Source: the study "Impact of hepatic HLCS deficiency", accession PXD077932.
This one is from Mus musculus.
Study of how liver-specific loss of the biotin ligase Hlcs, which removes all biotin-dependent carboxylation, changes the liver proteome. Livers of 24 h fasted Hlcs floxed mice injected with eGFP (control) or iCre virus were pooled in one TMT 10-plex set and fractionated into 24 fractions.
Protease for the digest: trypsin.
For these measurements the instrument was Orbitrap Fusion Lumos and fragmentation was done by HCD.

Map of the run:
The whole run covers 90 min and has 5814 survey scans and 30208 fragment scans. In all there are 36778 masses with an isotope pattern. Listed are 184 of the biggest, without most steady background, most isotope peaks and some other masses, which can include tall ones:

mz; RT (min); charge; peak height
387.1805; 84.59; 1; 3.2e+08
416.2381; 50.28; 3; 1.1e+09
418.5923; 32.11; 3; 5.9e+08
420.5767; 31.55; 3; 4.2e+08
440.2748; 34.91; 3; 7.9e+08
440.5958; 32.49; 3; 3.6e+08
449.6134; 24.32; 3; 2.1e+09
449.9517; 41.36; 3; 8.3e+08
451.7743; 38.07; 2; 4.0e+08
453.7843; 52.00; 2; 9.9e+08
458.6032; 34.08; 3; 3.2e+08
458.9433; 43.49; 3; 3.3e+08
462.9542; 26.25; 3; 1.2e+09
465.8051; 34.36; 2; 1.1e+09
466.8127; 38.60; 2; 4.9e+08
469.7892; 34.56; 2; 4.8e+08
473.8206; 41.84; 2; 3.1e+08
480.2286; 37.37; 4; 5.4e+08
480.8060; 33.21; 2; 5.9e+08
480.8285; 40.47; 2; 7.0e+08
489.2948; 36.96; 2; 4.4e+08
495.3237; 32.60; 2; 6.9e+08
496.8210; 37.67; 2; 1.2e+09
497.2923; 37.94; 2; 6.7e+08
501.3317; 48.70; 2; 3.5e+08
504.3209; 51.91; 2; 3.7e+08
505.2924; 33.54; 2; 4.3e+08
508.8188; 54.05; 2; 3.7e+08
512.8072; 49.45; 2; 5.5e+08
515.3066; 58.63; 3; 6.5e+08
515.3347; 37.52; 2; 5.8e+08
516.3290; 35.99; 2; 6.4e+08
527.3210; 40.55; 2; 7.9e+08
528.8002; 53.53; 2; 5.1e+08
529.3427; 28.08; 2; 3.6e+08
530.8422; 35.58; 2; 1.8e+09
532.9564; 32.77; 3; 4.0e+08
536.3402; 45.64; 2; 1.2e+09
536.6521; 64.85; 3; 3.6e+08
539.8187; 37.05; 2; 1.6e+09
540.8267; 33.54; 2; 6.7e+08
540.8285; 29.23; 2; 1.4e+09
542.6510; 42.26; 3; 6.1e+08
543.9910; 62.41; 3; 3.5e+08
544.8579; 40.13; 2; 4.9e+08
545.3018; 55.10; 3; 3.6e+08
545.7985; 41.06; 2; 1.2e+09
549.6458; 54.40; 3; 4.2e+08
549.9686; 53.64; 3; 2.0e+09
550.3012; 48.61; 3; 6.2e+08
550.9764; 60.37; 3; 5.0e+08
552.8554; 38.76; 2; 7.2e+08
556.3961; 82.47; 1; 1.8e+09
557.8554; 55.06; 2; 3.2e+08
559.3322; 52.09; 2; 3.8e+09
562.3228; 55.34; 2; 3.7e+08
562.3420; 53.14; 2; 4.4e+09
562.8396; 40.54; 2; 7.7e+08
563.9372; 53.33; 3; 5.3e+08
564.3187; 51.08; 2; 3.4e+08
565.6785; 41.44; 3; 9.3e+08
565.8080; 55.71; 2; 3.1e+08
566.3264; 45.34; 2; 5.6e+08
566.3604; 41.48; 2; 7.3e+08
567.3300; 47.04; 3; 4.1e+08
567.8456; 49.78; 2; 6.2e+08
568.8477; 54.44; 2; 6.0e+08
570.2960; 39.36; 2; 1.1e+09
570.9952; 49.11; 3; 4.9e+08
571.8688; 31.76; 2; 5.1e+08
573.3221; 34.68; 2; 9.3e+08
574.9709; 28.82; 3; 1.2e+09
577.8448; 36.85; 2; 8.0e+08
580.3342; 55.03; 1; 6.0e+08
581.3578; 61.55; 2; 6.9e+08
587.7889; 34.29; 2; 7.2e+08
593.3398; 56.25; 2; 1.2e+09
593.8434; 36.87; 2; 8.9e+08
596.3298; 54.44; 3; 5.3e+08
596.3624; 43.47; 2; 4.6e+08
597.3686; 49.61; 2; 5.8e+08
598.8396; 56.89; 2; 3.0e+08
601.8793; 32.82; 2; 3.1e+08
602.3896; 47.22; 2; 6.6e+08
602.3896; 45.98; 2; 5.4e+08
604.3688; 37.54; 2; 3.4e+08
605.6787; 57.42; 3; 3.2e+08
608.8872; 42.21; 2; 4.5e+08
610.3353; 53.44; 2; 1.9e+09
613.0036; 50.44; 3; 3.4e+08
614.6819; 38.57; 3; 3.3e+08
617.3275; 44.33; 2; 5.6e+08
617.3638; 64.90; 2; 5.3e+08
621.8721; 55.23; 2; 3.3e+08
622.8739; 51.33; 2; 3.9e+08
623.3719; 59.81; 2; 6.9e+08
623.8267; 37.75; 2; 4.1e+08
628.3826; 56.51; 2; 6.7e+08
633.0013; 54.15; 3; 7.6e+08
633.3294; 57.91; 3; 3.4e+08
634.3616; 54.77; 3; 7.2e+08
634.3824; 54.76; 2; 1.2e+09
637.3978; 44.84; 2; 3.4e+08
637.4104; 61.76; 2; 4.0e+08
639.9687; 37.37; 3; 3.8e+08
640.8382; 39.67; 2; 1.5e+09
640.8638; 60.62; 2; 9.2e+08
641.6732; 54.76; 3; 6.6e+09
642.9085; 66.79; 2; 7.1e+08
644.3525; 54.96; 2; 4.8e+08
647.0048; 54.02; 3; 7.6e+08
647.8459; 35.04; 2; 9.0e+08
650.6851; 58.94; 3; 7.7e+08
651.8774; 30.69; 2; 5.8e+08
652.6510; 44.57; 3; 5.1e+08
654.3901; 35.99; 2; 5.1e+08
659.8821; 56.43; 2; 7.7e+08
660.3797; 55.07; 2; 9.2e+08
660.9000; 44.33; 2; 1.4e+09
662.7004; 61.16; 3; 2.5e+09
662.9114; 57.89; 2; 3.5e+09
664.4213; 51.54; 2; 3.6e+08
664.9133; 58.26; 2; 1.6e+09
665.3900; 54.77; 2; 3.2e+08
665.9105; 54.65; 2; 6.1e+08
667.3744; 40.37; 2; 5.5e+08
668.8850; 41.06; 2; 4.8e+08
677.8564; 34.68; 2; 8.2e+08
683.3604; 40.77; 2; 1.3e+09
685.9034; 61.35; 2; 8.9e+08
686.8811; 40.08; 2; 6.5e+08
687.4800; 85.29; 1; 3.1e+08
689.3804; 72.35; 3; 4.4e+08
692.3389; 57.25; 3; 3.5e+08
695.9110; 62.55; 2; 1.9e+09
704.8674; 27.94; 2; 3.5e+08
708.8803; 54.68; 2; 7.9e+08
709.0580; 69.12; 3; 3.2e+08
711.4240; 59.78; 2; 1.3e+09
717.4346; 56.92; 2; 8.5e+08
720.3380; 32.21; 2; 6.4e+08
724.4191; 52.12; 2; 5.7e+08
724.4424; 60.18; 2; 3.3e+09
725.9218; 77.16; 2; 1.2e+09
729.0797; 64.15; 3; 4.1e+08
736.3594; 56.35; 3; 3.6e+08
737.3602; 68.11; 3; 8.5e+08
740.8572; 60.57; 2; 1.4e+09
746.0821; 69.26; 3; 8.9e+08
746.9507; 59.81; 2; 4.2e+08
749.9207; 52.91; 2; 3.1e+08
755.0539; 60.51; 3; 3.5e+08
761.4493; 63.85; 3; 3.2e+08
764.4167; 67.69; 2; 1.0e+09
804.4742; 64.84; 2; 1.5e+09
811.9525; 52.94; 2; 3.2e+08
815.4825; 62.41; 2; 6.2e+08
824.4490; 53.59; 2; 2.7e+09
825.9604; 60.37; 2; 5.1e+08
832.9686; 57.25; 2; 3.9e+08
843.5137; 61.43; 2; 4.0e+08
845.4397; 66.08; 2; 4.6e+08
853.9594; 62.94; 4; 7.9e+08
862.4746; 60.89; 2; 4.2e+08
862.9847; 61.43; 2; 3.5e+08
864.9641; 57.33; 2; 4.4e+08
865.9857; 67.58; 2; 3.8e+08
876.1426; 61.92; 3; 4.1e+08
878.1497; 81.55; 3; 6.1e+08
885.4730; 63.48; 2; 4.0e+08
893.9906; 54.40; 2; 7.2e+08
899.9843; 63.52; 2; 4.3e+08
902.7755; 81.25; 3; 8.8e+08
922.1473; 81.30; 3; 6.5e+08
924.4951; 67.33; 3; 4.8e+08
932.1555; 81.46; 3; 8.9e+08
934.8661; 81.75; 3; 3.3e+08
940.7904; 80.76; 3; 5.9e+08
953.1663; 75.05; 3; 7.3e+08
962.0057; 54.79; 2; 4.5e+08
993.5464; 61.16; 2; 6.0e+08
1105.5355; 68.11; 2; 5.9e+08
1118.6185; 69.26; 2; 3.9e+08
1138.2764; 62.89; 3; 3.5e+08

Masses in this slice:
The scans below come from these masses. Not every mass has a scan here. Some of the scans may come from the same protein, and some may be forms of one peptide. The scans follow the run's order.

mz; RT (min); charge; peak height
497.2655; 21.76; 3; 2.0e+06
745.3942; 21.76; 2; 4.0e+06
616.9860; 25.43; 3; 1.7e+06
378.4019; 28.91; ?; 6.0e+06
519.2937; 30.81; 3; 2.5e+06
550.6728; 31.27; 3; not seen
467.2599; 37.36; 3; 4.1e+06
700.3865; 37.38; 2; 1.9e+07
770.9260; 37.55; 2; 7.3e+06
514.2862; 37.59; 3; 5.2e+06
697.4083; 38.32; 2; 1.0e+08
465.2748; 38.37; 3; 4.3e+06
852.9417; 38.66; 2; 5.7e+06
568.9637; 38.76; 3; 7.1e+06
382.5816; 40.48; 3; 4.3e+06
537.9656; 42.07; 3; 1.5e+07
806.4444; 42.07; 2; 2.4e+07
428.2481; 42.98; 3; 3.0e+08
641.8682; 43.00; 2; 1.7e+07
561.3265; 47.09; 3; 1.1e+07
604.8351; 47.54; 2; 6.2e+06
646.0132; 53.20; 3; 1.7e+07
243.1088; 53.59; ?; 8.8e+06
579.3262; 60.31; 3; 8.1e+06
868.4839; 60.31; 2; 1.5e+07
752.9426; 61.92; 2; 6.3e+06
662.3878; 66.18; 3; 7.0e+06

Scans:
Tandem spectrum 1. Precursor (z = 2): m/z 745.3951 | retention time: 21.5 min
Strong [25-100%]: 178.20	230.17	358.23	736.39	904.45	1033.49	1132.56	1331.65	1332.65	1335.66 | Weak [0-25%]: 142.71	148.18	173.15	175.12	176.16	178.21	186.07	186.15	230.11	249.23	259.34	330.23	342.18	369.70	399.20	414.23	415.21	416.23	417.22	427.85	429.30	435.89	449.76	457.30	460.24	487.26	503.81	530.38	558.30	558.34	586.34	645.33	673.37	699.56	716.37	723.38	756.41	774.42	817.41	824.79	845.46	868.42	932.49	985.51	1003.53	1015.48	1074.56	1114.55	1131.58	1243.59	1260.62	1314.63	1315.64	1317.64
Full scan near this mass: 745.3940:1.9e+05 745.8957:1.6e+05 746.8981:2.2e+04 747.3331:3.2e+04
Candidate peptides:
#1 (+229.16)-QVESTASAAGPSR (secure, 99%)
From: Septin-9 (Septin9, Q80UG5)
Fragment annotation:
175.12	y1+
230.11	ASA internal
230.17	intact tag
330.23	a1+
342.18	y3-NH3+
358.23	b1+
399.20	y4-NH3+
416.23	y4+
429.30	a2+
457.30	b2+
487.26	y5+
558.30	y6+
558.34	a3+
586.34	b3+
645.33	y7+
673.37	b4+
716.37	y8+
736.39	precursor-H2O++
756.41	b5-H2O+
774.42	b5+
817.41	y9+
845.46	b6+
904.45	y10+
932.49	b7+
985.51	b8-H2O+
1003.53	b8+
1015.48	y11-H2O+
1033.49	y11+
1074.56	b9+
1131.58	b10+
1132.56	y12+

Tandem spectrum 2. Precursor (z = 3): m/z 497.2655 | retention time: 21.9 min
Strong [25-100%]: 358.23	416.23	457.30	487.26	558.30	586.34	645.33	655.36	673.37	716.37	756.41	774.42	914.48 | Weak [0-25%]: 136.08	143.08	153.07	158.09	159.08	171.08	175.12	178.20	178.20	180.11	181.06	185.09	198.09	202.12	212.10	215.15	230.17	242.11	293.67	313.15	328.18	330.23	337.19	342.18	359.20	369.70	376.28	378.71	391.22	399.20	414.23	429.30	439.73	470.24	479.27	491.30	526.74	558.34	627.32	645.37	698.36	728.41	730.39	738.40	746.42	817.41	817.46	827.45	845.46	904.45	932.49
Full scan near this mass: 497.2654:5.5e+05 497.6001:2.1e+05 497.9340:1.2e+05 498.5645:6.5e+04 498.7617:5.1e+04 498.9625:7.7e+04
The same neutral mass as scan 1, in a different charge state and at about the same time. Shared peaks include scan 1's y1+, y4+, y5+, y6+, y7+, y8+, y9+ and y10+.
Candidate peptides:
#1 (+229.16)-QVESTASAAGPSR (secure, 99%)
From: Septin-9 (Septin9, Q80UG5)
Fragment annotation:
143.08	AA internal
158.09	y1-NH3+
159.08	AS internal
175.12	y1+
180.11	y3++
185.09	PS internal
230.17	intact tag
242.11	GPS internal
313.15	AGPS internal
330.23	a1+
342.18	y3-NH3+
358.23	b1+
359.20	y3+
399.20	y4-NH3+
416.23	y4+
429.30	a2+
457.30	b2+
470.24	y5-NH3+
487.26	y5+
558.30	y6+
558.34	a3+
586.34	b3+
627.32	y7-H2O+
645.33	y7+
645.37	a4+
655.36	b4-H2O+
673.37	b4+
698.36	y8-H2O+
716.37	y8+
746.42	a5+
756.41	b5-H2O+
774.42	b5+
817.41	y9+
817.46	a6+
827.45	b6-H2O+
845.46	b6+
904.45	y10+
914.48	b7-H2O+
932.49	b7+

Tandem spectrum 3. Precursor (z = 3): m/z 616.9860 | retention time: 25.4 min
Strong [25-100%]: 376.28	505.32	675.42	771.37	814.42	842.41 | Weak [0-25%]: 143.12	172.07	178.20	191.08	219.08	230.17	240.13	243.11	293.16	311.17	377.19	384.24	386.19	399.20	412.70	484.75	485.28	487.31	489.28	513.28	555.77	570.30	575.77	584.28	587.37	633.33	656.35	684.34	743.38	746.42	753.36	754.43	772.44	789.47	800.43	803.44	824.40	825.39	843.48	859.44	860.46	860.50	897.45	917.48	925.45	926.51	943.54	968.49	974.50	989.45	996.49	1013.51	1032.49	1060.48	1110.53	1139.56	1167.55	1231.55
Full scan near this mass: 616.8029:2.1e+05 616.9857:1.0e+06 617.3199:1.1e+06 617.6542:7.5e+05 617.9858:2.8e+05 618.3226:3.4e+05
Candidate peptides:
#1 RLNEGNSAM(+15.99)ANGIEK(+229.16) (secure, 99%)
From: Septin-9 (Septin9, Q80UG5)
Fragment annotation:
172.07	GN internal
191.08	AM(+15.99)-CO internal
219.08	AM(+15.99) internal
230.17	intact tag
243.11	ANG internal
376.28	y1+
377.19	b7-H2O++
384.24	b3+
386.19	b7++
412.70	b8-H2O++
485.28	a4+
487.31	y2-H2O+
505.32	y2+
513.28	b4+
570.30	b5+
656.35	a6+
675.42	y4+
684.34	b6+
743.38	a7+
753.36	b7-H2O+
771.37	b7+
772.44	y5-NH3+
789.47	y5+
814.42	a8+
824.40	b8-H2O+
825.39	b8-NH3+
842.41	b8+
843.48	y6-NH3+
860.50	y6+
925.45	b9-CH4SO+
943.54	y7-CH4SO+
989.45	b9+
996.49	b10-CH4SO+
1032.49	a10+
1060.48	b10+
1110.53	b11-CH4SO+
1167.55	b12-CH4SO+
1231.55	b12+

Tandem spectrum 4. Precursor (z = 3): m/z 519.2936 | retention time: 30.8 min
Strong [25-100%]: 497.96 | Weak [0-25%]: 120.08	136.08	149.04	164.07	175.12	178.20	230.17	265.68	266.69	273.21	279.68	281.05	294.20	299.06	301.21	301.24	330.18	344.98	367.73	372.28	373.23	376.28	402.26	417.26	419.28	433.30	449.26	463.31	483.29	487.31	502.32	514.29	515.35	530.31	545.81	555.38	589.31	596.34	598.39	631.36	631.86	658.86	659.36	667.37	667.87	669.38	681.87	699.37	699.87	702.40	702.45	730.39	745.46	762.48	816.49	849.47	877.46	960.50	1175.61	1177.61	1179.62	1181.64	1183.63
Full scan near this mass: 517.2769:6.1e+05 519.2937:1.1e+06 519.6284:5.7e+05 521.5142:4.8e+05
Candidate peptides:
#1 (+229.16)-ATQEAFM(+15.99)K(+229.16)R (secure, 99%)
From: Fructose-bisphosphate aldolase B (Aldob, Q91Y97)
Fragment annotation:
120.08	imm(F)
175.12	y1+
230.17	intact tag
266.69	y2++
273.21	a1+
301.21	b1+
402.26	b2+
417.26	y5-CH4SO++
449.26	y5++
497.96	precursor-CH4SO+++
502.32	a3+
515.35	y2-NH3+
530.31	b3+
631.36	a4+
659.36	b4+
702.40	a5+
730.39	b5+
762.48	y4-CH4SO+
849.47	a6+
877.46	b6+
960.50	b7-CH4SO+

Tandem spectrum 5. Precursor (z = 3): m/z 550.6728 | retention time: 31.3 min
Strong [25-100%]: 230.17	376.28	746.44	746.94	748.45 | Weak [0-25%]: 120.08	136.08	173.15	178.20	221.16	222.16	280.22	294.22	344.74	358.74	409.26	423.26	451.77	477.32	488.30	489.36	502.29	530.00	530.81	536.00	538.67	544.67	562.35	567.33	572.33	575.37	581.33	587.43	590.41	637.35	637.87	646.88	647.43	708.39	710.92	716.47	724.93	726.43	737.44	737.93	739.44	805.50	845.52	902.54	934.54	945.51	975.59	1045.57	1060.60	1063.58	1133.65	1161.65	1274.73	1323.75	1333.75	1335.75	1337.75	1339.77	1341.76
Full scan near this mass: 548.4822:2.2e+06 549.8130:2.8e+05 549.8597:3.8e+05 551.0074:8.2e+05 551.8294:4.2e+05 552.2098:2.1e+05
Candidate peptides:
#1 (+229.16)-K(+229.16)EEGTGTLK(+229.16) (secure, 99%)
From: Talin-2 (Tln2, Q71LX4)
Fragment annotation:
230.17	intact tag
294.22	b1++
358.74	b2++
376.28	y1+
423.26	b3++
451.77	b4++
489.36	y2+
502.29	b5++
530.81	b6++
544.67	precursor-H2O+++
572.33	b7-H2O++
581.33	b7++
587.43	b1+
590.41	y3+
637.87	b8++
647.43	y4+
716.47	b2+
805.50	y6+
845.52	b3+
902.54	b4+
934.54	y7+
1045.57	y8-H2O+
1060.60	b6+
1063.58	y8+
1133.65	a7+
1161.65	b7+
1274.73	b8+

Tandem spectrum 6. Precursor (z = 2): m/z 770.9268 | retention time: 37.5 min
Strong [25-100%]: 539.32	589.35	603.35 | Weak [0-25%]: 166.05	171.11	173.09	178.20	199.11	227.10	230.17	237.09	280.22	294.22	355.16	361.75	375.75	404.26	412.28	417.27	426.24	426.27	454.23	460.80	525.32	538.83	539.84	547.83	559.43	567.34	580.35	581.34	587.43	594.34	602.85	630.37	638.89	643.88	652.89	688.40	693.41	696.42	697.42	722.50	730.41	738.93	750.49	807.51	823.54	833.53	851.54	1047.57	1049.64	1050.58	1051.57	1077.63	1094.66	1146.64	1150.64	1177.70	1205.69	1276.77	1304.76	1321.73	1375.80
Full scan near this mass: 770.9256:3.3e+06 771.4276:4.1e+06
Candidate peptides:
#1 (+229.16)-K(+229.16)YTPEQVAM(+15.99) (secure, 99%)
From: Fructose-bisphosphate aldolase B (Aldob, Q91Y97)
Fragment annotation:
166.05	y1+
171.11	VA internal
173.09	y2-CH4SO+
199.11	TP internal
227.10	PE internal
230.17	intact tag
237.09	y2+
355.16	PEQ internal
454.23	PEQV internal
539.32	b5++
559.43	a1+
587.43	b1+
594.34	b6-H2O++
603.35	b6++
643.88	b7-H2O++
652.89	b7++
688.40	b8++
722.50	a2+
738.93	precursor-CH4SO++
750.49	b2+
823.54	a3+
833.53	b3-H2O+
851.54	b3+
1049.64	a5+
1077.63	b5+
1177.70	a6+
1205.69	b6+
1276.77	a7+
1304.76	b7+
1375.80	b8+

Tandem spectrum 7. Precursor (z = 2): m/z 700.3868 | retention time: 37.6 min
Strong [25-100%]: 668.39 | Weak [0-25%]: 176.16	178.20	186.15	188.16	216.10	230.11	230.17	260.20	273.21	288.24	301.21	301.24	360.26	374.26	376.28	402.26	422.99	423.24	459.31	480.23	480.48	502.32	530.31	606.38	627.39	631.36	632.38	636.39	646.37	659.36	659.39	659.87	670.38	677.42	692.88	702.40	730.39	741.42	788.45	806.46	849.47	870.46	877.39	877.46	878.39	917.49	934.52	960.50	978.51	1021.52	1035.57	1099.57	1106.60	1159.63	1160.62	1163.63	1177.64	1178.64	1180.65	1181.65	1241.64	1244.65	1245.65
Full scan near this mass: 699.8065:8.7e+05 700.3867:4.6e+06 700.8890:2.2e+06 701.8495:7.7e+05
Against scan 4, this peptide measures about 156.10 Da lighter. Recurring here: that scan's b1+, b2+, b3+, b4+, b5+ and b6+.
Candidate peptides:
#1 (+229.16)-ATQEAFM(+15.99)K(+229.16) (secure, 99%)
From: Fructose-bisphosphate aldolase B (Aldob, Q91Y97)
Fragment annotation:
230.17	intact tag
273.21	a1+
301.21	b1+
374.26	a2+
376.28	y1+
402.26	b2+
459.31	y2-CH4SO+
502.32	a3+
530.31	b3+
606.38	y3-CH4SO+
631.36	a4+
659.36	b4+
668.39	precursor-CH4SO++
670.38	y3+
677.42	y4-CH4SO+
702.40	a5+
730.39	b5+
741.42	y4+
806.46	y5-CH4SO+
849.47	a6+
870.46	y5+
877.46	b6+
934.52	y6-CH4SO+
960.50	b7-CH4SO+
1035.57	y7-CH4SO+
1099.57	y7+

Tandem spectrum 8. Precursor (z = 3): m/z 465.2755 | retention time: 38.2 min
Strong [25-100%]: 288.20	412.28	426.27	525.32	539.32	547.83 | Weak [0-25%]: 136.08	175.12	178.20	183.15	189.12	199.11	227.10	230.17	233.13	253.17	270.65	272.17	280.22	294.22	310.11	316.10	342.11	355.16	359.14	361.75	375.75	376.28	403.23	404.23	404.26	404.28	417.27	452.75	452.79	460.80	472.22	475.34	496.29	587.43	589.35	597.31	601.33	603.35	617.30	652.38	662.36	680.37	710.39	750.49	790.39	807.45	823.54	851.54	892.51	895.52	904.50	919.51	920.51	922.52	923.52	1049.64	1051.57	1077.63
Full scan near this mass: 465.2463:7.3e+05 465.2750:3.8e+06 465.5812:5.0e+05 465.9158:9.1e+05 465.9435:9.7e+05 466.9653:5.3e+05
Relative to scan 6, this peptide measures about 147.03 Da lighter. The peaks in common include scan 6's b1+, b2+, b3+, b5+, b5++ and b6++.
Candidate peptides:
#1 (+229.16)-K(+229.16)YTPEQVA (probable, 85%)
From: Fructose-bisphosphate aldolase B (Aldob, Q91Y97)
Fragment annotation:
136.08	imm(Y)
189.12	y2+
230.17	intact tag
294.22	b1++
355.16	PEQ internal
375.75	b2++
417.27	b3-H2O++
426.27	b3++
539.32	b5++
587.43	b1+
603.35	b6++
750.49	b2+
823.54	a3+
851.54	b3+
1049.64	a5+
1077.63	b5+

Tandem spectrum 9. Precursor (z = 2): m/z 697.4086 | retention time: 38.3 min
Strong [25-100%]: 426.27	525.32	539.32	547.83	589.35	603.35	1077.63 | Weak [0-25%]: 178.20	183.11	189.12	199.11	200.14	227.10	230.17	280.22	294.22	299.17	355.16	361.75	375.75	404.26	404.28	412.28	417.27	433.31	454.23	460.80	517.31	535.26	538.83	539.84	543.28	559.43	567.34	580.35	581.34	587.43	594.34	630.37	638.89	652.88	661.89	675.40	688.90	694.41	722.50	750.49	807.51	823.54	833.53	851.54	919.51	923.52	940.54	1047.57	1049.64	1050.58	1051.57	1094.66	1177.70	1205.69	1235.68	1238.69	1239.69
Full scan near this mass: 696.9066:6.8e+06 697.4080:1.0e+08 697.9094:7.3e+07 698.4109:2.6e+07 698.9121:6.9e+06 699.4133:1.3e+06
Same neutral mass as scan 8, at another charge and at about the same time. Shared peaks include that scan's b1+, b2+, b3+, b5+, b5++, b6++ and y2+.
Candidate peptides:
#1 (+229.16)-K(+229.16)YTPEQVA (secure, 99%)
From: Fructose-bisphosphate aldolase B (Aldob, Q91Y97)
Fragment annotation:
189.12	y2+
199.11	TP internal
227.10	PE internal
230.17	intact tag
299.17	y3-H2O+
355.16	PEQ internal
454.23	PEQV internal
539.32	b5++
543.28	y5+
559.43	a1+
587.43	b1+
594.34	b6-H2O++
603.35	b6++
652.88	b7++
688.90	precursor-NH3++
722.50	a2+
750.49	b2+
823.54	a3+
833.53	b3-H2O+
851.54	b3+
1049.64	a5+
1077.63	b5+
1177.70	a6+
1205.69	b6+

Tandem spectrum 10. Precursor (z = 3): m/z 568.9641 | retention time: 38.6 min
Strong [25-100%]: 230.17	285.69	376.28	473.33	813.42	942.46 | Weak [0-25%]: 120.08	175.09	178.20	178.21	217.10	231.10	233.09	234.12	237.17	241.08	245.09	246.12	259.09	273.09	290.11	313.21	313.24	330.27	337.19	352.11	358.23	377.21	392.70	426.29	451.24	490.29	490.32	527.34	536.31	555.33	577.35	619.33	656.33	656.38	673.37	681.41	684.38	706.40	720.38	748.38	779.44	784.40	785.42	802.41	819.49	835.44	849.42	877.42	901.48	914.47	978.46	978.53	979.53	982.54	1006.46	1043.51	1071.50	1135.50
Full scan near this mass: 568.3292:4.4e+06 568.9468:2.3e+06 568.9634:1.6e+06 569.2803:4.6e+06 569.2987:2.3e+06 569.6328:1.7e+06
Candidate peptides:
#1 (+229.16)-M(+15.99)LEEEEEPPK(+229.16) (secure, 99%)
From: Histamine N-methyltransferase (Hnmt, Q91VF2)
Fragment annotation:
230.17	intact tag
231.10	EE-CO internal
237.17	y2++
241.08	EE-H2O internal
259.09	EE internal
285.69	y3++
376.28	y1+
377.21	b1+
426.29	b2-CH4SO+
473.33	y2+
490.29	b2+
555.33	b3-CH4SO+
619.33	b3+
656.33	y9-NH3++
681.41	y4-H2O+
684.38	b4-CH4SO+
720.38	a4+
748.38	b4+
813.42	b5-CH4SO+
849.42	a5+
877.42	b5+
942.46	b6-CH4SO+
978.46	a6+
1006.46	b6+
1071.50	b7-CH4SO+
1135.50	b7+

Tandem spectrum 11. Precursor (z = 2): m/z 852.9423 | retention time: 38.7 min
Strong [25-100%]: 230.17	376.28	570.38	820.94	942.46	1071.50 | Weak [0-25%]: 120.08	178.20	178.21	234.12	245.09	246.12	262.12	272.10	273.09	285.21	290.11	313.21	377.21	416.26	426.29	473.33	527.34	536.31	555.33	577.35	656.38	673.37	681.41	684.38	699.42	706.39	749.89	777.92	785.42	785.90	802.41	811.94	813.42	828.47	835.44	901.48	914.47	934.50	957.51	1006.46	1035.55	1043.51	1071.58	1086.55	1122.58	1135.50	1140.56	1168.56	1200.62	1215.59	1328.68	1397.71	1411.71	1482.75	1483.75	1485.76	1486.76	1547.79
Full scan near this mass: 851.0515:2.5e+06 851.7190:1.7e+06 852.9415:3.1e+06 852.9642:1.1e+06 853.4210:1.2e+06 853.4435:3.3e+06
Same neutral mass as scan 10, at another charge and at about the same time. Recurring here: scan 10's b1+, b6+, b7+, y1+ and y2+.
Candidate peptides:
#1 (+229.16)-M(+15.99)LEEEEEPPK(+229.16) (secure, 99%)
From: Histamine N-methyltransferase (Hnmt, Q91VF2)
Fragment annotation:
230.17	intact tag
376.28	y1+
377.21	b1+
426.29	b2-CH4SO+
473.33	y2+
555.33	b3-CH4SO+
570.38	y3+
681.41	y4-H2O+
684.38	b4-CH4SO+
699.42	y4+
813.42	b5-CH4SO+
820.94	precursor-CH4SO++
828.47	y5+
942.46	b6-CH4SO+
957.51	y6+
1006.46	b6+
1071.50	b7-CH4SO+
1086.55	y7+
1135.50	b7+
1168.56	b8-CH4SO+
1215.59	y8+
1328.68	y9+

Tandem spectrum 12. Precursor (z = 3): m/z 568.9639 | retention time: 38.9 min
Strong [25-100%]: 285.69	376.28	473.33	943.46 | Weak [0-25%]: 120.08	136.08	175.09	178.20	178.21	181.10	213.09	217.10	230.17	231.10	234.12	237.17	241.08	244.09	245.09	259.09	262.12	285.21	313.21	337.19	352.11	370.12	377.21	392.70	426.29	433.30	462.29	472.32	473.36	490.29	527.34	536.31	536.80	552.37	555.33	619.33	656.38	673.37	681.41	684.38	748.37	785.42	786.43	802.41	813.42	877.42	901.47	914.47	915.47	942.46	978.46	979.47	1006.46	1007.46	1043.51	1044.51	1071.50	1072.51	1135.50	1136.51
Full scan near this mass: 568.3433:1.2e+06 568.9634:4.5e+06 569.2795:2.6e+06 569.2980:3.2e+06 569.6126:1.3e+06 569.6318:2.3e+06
The same neutral mass as scan 11, in a different charge state and at about the same time. Shared peaks include that scan's b1+, b6+, b7+, y1+ and y2+.
Candidate peptides:
#1 (+229.16)-M(+15.99)LEEEEEPPK(+229.16) (secure, 99%)
From: Histamine N-methyltransferase (Hnmt, Q91VF2)
Fragment annotation:
230.17	intact tag
231.10	EE-CO internal
237.17	y2++
241.08	EE-H2O internal
259.09	EE internal
285.69	y3++
376.28	y1+
377.21	b1+
426.29	b2-CH4SO+
462.29	a2+
473.33	y2+
490.29	b2+
552.37	y3-H2O+
555.33	b3-CH4SO+
619.33	b3+
681.41	y4-H2O+
684.38	b4-CH4SO+
748.37	b4+
813.42	b5-CH4SO+
877.42	b5+
942.46	b6-CH4SO+
978.46	a6+
1006.46	b6+
1071.50	b7-CH4SO+
1135.50	b7+

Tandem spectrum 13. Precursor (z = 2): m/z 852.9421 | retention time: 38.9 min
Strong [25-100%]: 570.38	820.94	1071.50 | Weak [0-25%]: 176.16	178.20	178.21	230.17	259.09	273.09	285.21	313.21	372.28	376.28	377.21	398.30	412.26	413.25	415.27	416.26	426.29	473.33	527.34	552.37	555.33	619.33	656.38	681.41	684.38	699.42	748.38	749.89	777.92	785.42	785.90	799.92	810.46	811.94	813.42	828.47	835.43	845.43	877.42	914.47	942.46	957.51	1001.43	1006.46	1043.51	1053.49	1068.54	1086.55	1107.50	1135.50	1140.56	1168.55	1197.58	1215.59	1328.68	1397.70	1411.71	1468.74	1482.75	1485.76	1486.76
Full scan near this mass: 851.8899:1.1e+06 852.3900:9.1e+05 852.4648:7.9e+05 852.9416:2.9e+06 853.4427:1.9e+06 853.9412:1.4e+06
The same neutral mass as scan 12, in a different charge state and at about the same time. Recurring here: scan 12's b1+, b3+, b4+, b5+, b6+, b7+, y1+ and y2+.
Candidate peptides:
#1 (+229.16)-M(+15.99)LEEEEEPPK(+229.16) (secure, 99%)
From: Histamine N-methyltransferase (Hnmt, Q91VF2)
Fragment annotation:
230.17	intact tag
376.28	y1+
377.21	b1+
426.29	b2-CH4SO+
473.33	y2+
552.37	y3-H2O+
555.33	b3-CH4SO+
570.38	y3+
619.33	b3+
681.41	y4-H2O+
684.38	b4-CH4SO+
699.42	y4+
748.38	b4+
810.46	y5-H2O+
813.42	b5-CH4SO+
820.94	precursor-CH4SO++
828.47	y5+
877.42	b5+
942.46	b6-CH4SO+
957.51	y6+
1006.46	b6+
1068.54	y7-H2O+
1071.50	b7-CH4SO+
1086.55	y7+
1107.50	a7+
1135.50	b7+
1168.55	b8-CH4SO+
1197.58	y8-H2O+
1215.59	y8+
1328.68	y9+

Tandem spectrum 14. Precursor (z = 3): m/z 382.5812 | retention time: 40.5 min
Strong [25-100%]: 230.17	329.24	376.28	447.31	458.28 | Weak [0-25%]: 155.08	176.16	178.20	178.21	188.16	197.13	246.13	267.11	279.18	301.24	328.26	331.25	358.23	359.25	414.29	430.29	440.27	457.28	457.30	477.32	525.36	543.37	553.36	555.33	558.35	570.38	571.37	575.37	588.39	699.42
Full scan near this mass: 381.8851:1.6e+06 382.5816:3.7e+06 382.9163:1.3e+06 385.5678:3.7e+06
Candidate peptides:
#1 (+229.16)-VELAGAK(+229.16) (probable, 95%)
From: Septin-9 (Septin9, Q80UG5)
Fragment annotation:
230.17	intact tag
301.24	a1+
329.24	b1+
359.25	y1-NH3+
376.28	y1+
430.29	a2+
440.27	b2-H2O+
447.31	y2+
458.28	b2+
543.37	a3+
553.36	b3-H2O+
558.35	y4-NH3+
571.37	b3+
575.37	y4+
699.42	b5+

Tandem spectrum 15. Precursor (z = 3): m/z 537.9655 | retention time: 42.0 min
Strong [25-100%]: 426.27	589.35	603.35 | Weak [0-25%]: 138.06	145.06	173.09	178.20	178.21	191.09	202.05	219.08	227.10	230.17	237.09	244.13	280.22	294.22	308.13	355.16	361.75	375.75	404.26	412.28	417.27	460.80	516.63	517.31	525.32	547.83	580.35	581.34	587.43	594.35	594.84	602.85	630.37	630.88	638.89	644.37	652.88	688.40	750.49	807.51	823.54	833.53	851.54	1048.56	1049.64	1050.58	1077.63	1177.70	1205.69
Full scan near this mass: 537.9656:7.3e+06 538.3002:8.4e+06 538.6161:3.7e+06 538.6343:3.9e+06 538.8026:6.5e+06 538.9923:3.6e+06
Compared with scan 6, the neutral mass is about 71.04 Da heavier. Shared peaks include that scan's b1+, b2+, b3+, b5+, b6+, b6++, b7++ and b8++. Moved by the same mass: scan 6's y1+ to 237.09 (y2+ here), y2+ to 308.13 (y3+ here).
Candidate peptides:
#1 (+229.16)-K(+229.16)YTPEQVAM(+15.99)A (secure, 99%)
From: Fructose-bisphosphate aldolase B (Aldob, Q91Y97)
Fragment annotation:
173.09	y2-CH4SO+
219.08	y2-H2O+
227.10	PE internal
230.17	intact tag
237.09	y2+
244.13	y3-CH4SO+
294.22	b1++
308.13	y3+
355.16	PEQ internal
375.75	b2++
417.27	b3-H2O++
426.27	b3++
516.63	precursor-CH4SO+++
587.43	b1+
594.35	b6-H2O++
594.84	b6-NH3++
603.35	b6++
644.37	b7-NH3++
652.88	b7++
688.40	b8++
750.49	b2+
823.54	a3+
833.53	b3-H2O+
851.54	b3+
1049.64	a5+
1077.63	b5+
1177.70	a6+
1205.69	b6+

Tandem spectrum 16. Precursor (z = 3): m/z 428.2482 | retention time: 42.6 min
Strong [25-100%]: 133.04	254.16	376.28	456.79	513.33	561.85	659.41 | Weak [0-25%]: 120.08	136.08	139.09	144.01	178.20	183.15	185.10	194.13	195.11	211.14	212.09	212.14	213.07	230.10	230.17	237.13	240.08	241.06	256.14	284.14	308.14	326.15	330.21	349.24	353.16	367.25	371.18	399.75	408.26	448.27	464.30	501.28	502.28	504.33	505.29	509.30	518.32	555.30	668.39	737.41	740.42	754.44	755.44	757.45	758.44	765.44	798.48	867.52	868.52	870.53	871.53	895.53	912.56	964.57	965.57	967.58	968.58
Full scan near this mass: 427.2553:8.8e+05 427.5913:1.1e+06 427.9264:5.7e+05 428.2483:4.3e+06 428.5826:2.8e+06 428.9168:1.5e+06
Candidate peptides:
#1 C(+57.02)PLPRPWK(+229.16) (secure, 99%)
From: Fructose-bisphosphate aldolase B (Aldob, Q91Y97)
Fragment annotation:
133.04	a1+
183.15	PL-CO internal
211.14	PL internal
230.10	a2+
230.17	intact tag
240.08	b2-H2O+
254.16	PR internal
256.14	PW-CO internal
284.14	PW internal
330.21	y3++
353.16	b3-H2O+
367.25	LPR internal
371.18	b3+
376.28	y1+
399.75	y4-NH3++
408.26	y4++
448.27	y5-NH3++
456.79	y5++
464.30	PLPR internal
513.33	y6++
561.85	y7++
659.41	y3+
798.48	y4-NH3+
895.53	y5-NH3+
912.56	y5+

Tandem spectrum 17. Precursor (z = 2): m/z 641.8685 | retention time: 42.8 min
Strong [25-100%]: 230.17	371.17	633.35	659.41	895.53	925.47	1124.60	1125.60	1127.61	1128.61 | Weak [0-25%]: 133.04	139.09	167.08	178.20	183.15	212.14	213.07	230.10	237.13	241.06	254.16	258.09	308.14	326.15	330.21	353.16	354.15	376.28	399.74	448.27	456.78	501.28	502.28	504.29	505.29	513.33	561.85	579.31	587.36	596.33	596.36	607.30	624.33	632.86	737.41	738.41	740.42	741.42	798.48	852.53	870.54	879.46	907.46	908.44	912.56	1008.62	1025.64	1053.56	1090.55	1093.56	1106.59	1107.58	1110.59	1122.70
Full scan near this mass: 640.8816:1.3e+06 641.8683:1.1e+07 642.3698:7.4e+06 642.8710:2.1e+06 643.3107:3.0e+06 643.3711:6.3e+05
Same neutral mass as scan 16, in a different charge state and at about the same time. The peaks in common include that scan's b3+, y1+, y3+, y5+, y5++, y6++ and y7++.
Candidate peptides:
#1 C(+57.02)PLPRPWK(+229.16) (probable, 95%)
From: Fructose-bisphosphate aldolase B (Aldob, Q91Y97)
Fragment annotation:
133.04	a1+
230.10	a2+
230.17	intact tag
254.16	PR internal
258.09	b2+
353.16	b3-H2O+
371.17	b3+
376.28	y1+
399.74	y4-NH3++
448.27	y5-NH3++
456.78	y5++
513.33	y6++
561.85	y7++
596.33	a5+
607.30	b5-NH3+
624.33	b5+
632.86	precursor-H2O++
633.35	precursor-NH3++
659.41	y3+
798.48	y4-NH3+
879.46	a7+
895.53	y5-NH3+
907.46	b7+
912.56	y5+
1008.62	y6-NH3+
1025.64	y6+
1122.70	y7+

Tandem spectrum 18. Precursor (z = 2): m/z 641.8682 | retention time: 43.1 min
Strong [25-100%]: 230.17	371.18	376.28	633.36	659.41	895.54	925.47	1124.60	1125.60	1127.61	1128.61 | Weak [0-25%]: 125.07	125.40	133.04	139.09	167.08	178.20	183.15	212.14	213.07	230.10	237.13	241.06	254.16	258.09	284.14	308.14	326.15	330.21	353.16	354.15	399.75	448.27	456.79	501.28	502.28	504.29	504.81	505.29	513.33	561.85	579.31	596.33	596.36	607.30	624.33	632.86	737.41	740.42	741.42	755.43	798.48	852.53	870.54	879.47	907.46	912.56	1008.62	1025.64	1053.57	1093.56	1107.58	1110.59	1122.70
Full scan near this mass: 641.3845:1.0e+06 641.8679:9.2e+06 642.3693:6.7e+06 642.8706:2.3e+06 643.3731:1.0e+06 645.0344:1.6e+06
Same precursor as scan 17 and at about the same time. The peaks in common include that scan's y1+, y3+, y5+, y5++, y6+, y6++, y7+ and y7++.
Candidate peptides:
#1 C(+57.02)PLPRPWK(+229.16) (probable, 95%)
From: Fructose-bisphosphate aldolase B (Aldob, Q91Y97)
Fragment annotation:
133.04	a1+
230.10	a2+
230.17	intact tag
254.16	PR internal
258.09	b2+
284.14	PW internal
353.16	b3-H2O+
371.18	b3+
376.28	y1+
399.75	y4-NH3++
448.27	y5-NH3++
456.79	y5++
504.81	y6-NH3++
513.33	y6++
561.85	y7++
596.33	a5+
607.30	b5-NH3+
624.33	b5+
632.86	precursor-H2O++
633.36	precursor-NH3++
659.41	y3+
798.48	y4-NH3+
879.47	a7+
895.54	y5-NH3+
907.46	b7+
912.56	y5+
1008.62	y6-NH3+
1025.64	y6+
1122.70	y7+

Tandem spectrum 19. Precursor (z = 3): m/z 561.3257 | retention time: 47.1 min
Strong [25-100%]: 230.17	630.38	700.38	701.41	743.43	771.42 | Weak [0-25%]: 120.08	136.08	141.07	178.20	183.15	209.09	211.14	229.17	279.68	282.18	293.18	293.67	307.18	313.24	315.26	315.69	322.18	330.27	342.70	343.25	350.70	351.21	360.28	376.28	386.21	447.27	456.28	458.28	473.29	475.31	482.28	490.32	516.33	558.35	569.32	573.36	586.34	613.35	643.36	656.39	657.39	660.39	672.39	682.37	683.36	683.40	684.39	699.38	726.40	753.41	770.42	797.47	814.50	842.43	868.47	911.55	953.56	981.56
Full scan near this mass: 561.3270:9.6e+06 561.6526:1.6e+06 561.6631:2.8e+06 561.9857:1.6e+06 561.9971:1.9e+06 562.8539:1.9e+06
Candidate peptides:
#1 (+229.16)-LDQGGAPLAGT(-18.01)NK(+229.16) (probable, 90%)
From: Fructose-bisphosphate aldolase B (Aldob, Q91Y97)
Fragment annotation:
141.07	GT(-18.01) internal
183.15	PL-CO internal
211.14	PL internal
230.17	intact tag
282.18	APL internal
307.18	y4-NH3++
315.26	a1+
315.69	y4++
342.70	y5-NH3++
343.25	b1+
351.21	y5++
376.28	y1+
447.27	y7-H2O++
456.28	y7++
458.28	b2+
473.29	y2-NH3+
490.32	y2+
558.35	a3+
573.36	y3+
586.34	b3+
613.35	y4-NH3+
630.38	y4+
643.36	b4+
672.39	a5+
682.37	b5-H2O+
683.36	b5-NH3+
683.40	y5-H2O+
684.39	y5-NH3+
700.38	b5+
701.41	y5+
743.43	a6+
753.41	b6-H2O+
771.42	b6+
797.47	y6-NH3+
814.50	y6+
868.47	b7+
911.55	y7+
953.56	a8+
981.56	b8+

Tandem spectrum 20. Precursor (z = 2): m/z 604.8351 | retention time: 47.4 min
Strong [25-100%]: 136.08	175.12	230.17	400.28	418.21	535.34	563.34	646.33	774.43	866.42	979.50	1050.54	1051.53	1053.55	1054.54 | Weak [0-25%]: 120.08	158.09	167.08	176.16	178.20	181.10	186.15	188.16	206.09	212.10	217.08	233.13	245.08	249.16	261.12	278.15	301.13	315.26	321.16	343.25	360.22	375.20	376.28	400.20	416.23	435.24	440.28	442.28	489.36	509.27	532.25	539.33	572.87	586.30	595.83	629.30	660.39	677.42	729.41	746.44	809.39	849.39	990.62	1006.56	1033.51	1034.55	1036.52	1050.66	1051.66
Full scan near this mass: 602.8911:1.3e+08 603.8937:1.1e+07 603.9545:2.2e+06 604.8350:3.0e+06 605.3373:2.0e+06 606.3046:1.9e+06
Candidate peptides:
#1 (+229.16)-LGYPNPYR (secure, 99%)
From: Ferrochelatase, mitochondrial (Fech, P22315)
Fragment annotation:
136.08	imm(Y)
158.09	y1-NH3+
175.12	y1+
212.10	PN internal
230.17	intact tag
233.13	YP-CO internal
261.12	YP internal
315.26	a1+
321.16	y2-NH3+
343.25	b1+
400.28	b2+
418.21	y3-NH3+
435.24	y3+
532.25	y4-NH3+
535.34	a3+
563.34	b3+
595.83	precursor-H2O++
629.30	y5-NH3+
646.33	y5+
660.39	b4+
746.44	a5+
774.43	b5+
809.39	y6+
849.39	y7-NH3+
866.42	y7+
1006.56	a7+
1034.55	b7+

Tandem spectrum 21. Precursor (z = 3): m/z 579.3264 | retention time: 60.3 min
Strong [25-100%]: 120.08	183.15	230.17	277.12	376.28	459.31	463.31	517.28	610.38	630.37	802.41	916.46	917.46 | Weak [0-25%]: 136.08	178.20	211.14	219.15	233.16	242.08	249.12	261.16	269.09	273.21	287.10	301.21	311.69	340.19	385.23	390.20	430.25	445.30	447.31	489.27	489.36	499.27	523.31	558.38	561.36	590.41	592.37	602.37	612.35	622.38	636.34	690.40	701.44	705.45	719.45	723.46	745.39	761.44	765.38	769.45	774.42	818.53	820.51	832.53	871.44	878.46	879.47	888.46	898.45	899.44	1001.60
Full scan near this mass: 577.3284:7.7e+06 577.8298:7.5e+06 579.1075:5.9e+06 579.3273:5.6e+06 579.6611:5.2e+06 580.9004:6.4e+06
Candidate peptides:
#1 (+229.16)-AESLN(+0.98)GNPLFSK(+229.16) (secure, 99%)
From: Ferrochelatase, mitochondrial (Fech, P22315)
Fragment annotation:
120.08	imm(F)
183.15	PL-CO internal
211.14	PL internal
230.17	intact tag
233.16	LF-CO internal
261.16	LF internal
273.21	a1+
287.10	N(+0.98)GN internal
301.21	b1+
376.28	y1+
430.25	b2+
445.30	y2-H2O+
463.31	y2+
499.27	b3-H2O+
517.28	b3+
592.37	y3-H2O+
602.37	a4+
610.38	y3+
612.35	b4-H2O+
630.37	b4+
705.45	y4-H2O+
723.46	y4+
745.39	b5+
774.42	a6+
802.41	b6+
820.51	y5+
888.46	a7+
898.45	b7-H2O+
899.44	b7-NH3+
916.46	b7+
917.46	b7+ 13C

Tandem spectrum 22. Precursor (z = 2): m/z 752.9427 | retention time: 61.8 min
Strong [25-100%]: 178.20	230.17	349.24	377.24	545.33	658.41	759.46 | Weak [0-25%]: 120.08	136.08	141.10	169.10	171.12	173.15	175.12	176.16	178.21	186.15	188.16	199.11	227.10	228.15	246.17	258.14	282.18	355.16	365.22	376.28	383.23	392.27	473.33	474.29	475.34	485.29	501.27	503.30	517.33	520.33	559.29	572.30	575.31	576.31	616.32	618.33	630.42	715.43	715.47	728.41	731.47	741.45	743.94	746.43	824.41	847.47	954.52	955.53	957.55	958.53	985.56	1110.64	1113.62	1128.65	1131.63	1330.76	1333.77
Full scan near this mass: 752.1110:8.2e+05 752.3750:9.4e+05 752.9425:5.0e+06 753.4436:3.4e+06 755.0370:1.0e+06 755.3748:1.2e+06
Candidate peptides: none found

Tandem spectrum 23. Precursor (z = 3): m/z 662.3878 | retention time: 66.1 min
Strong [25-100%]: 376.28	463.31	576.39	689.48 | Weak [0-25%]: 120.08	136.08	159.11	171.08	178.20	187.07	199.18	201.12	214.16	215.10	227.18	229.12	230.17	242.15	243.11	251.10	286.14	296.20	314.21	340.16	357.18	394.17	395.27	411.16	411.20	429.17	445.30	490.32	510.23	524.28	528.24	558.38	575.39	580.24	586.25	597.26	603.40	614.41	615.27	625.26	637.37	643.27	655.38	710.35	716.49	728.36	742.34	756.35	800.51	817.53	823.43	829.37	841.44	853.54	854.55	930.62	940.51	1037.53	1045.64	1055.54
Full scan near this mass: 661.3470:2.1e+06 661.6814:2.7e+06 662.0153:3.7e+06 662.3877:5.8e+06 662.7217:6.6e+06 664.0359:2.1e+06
Candidate peptides:
#1 ILSVGGGAGEVDLQILSK(+229.16) (secure, 99%)
From: Histamine N-methyltransferase (Hnmt, Q91VF2)
Fragment annotation:
187.07	GE internal
199.18	a2+
201.12	LS internal
214.16	LQ-CO internal
215.10	VD internal
227.18	b2+
229.12	EV internal
230.17	intact tag
242.15	LQ internal
243.11	GGGA internal
286.14	GEV internal
296.20	b3-H2O+
314.21	b3+
357.18	DLQ internal
376.28	y1+
395.27	b4-H2O+
445.30	y2-H2O+
463.31	y2+
558.38	y3-H2O+
576.39	y3+
637.37	b8-H2O+
655.38	b8+
689.48	y4+
800.51	y5-NH3+
817.53	y5+
823.43	b10-H2O+
841.44	b10+
930.62	y6+
940.51	b11+
1037.53	b12-H2O+
1045.64	y7+
1055.54	b12+

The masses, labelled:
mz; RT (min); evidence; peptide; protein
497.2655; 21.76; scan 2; (+229.16)-QVESTASAAGPSR; Septin9
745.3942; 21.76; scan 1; (+229.16)-QVESTASAAGPSR; Septin9
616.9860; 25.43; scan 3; RLNEGNSAM(+15.99)ANGIEK(+229.16); Septin9
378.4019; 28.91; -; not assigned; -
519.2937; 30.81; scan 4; (+229.16)-ATQEAFM(+15.99)K(+229.16)R; Aldob
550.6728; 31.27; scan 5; (+229.16)-K(+229.16)EEGTGTLK(+229.16); Tln2
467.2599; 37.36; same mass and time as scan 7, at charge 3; (+229.16)-ATQEAFM(+15.99)K(+229.16); Aldob
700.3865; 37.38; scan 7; (+229.16)-ATQEAFM(+15.99)K(+229.16); Aldob
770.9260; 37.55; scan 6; (+229.16)-K(+229.16)YTPEQVAM(+15.99); Aldob
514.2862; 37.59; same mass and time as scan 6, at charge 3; (+229.16)-K(+229.16)YTPEQVAM(+15.99); Aldob
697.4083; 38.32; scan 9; (+229.16)-K(+229.16)YTPEQVA; Aldob
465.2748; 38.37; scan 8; (+229.16)-K(+229.16)YTPEQVA; Aldob
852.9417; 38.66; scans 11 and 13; (+229.16)-M(+15.99)LEEEEEPPK(+229.16); Hnmt
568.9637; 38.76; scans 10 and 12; (+229.16)-M(+15.99)LEEEEEPPK(+229.16); Hnmt
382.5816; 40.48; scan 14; (+229.16)-VELAGAK(+229.16); Septin9
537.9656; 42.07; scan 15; (+229.16)-K(+229.16)YTPEQVAM(+15.99)A; Aldob
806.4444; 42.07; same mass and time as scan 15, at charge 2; (+229.16)-K(+229.16)YTPEQVAM(+15.99)A; Aldob
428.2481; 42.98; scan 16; C(+57.02)PLPRPWK(+229.16); Aldob
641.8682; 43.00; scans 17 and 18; C(+57.02)PLPRPWK(+229.16); Aldob
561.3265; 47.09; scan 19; (+229.16)-LDQGGAPLAGT(-18.01)NK(+229.16); Aldob
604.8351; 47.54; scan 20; (+229.16)-LGYPNPYR; Fech
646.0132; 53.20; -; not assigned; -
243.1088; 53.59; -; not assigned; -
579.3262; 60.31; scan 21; (+229.16)-AESLN(+0.98)GNPLFSK(+229.16); Fech
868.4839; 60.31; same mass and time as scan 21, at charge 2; (+229.16)-AESLN(+0.98)GNPLFSK(+229.16); Fech
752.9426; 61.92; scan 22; not assigned; -
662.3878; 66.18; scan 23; ILSVGGGAGEVDLQILSK(+229.16); Hnmt

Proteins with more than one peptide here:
- Scans 1, 2, 3 and 14: 3 peptides of Septin-9 (Septin9, Q80UG5). These scans cover residues 93-99, 118-130 and 562-576 of its 583 residues.
- Scans 4, 6, 7, 8, 9, 15, 16, 17, 18 and 19: 7 peptides of Fructose-bisphosphate aldolase B (Aldob, Q91Y97). These scans cover residues 109-121, 243-252, 290-297 and 323-331 of its 364 residues.
- Scans 10, 11, 12, 13 and 23: 2 peptides of Histamine N-methyltransferase (Hnmt, Q91VF2). These scans cover residues 56-73 and 127-136 of its 295 residues.
- Scans 20 and 21: 2 peptides of Ferrochelatase, mitochondrial (Fech, P22315). These scans cover residues 290-297 and 367-378 of its 422 residues.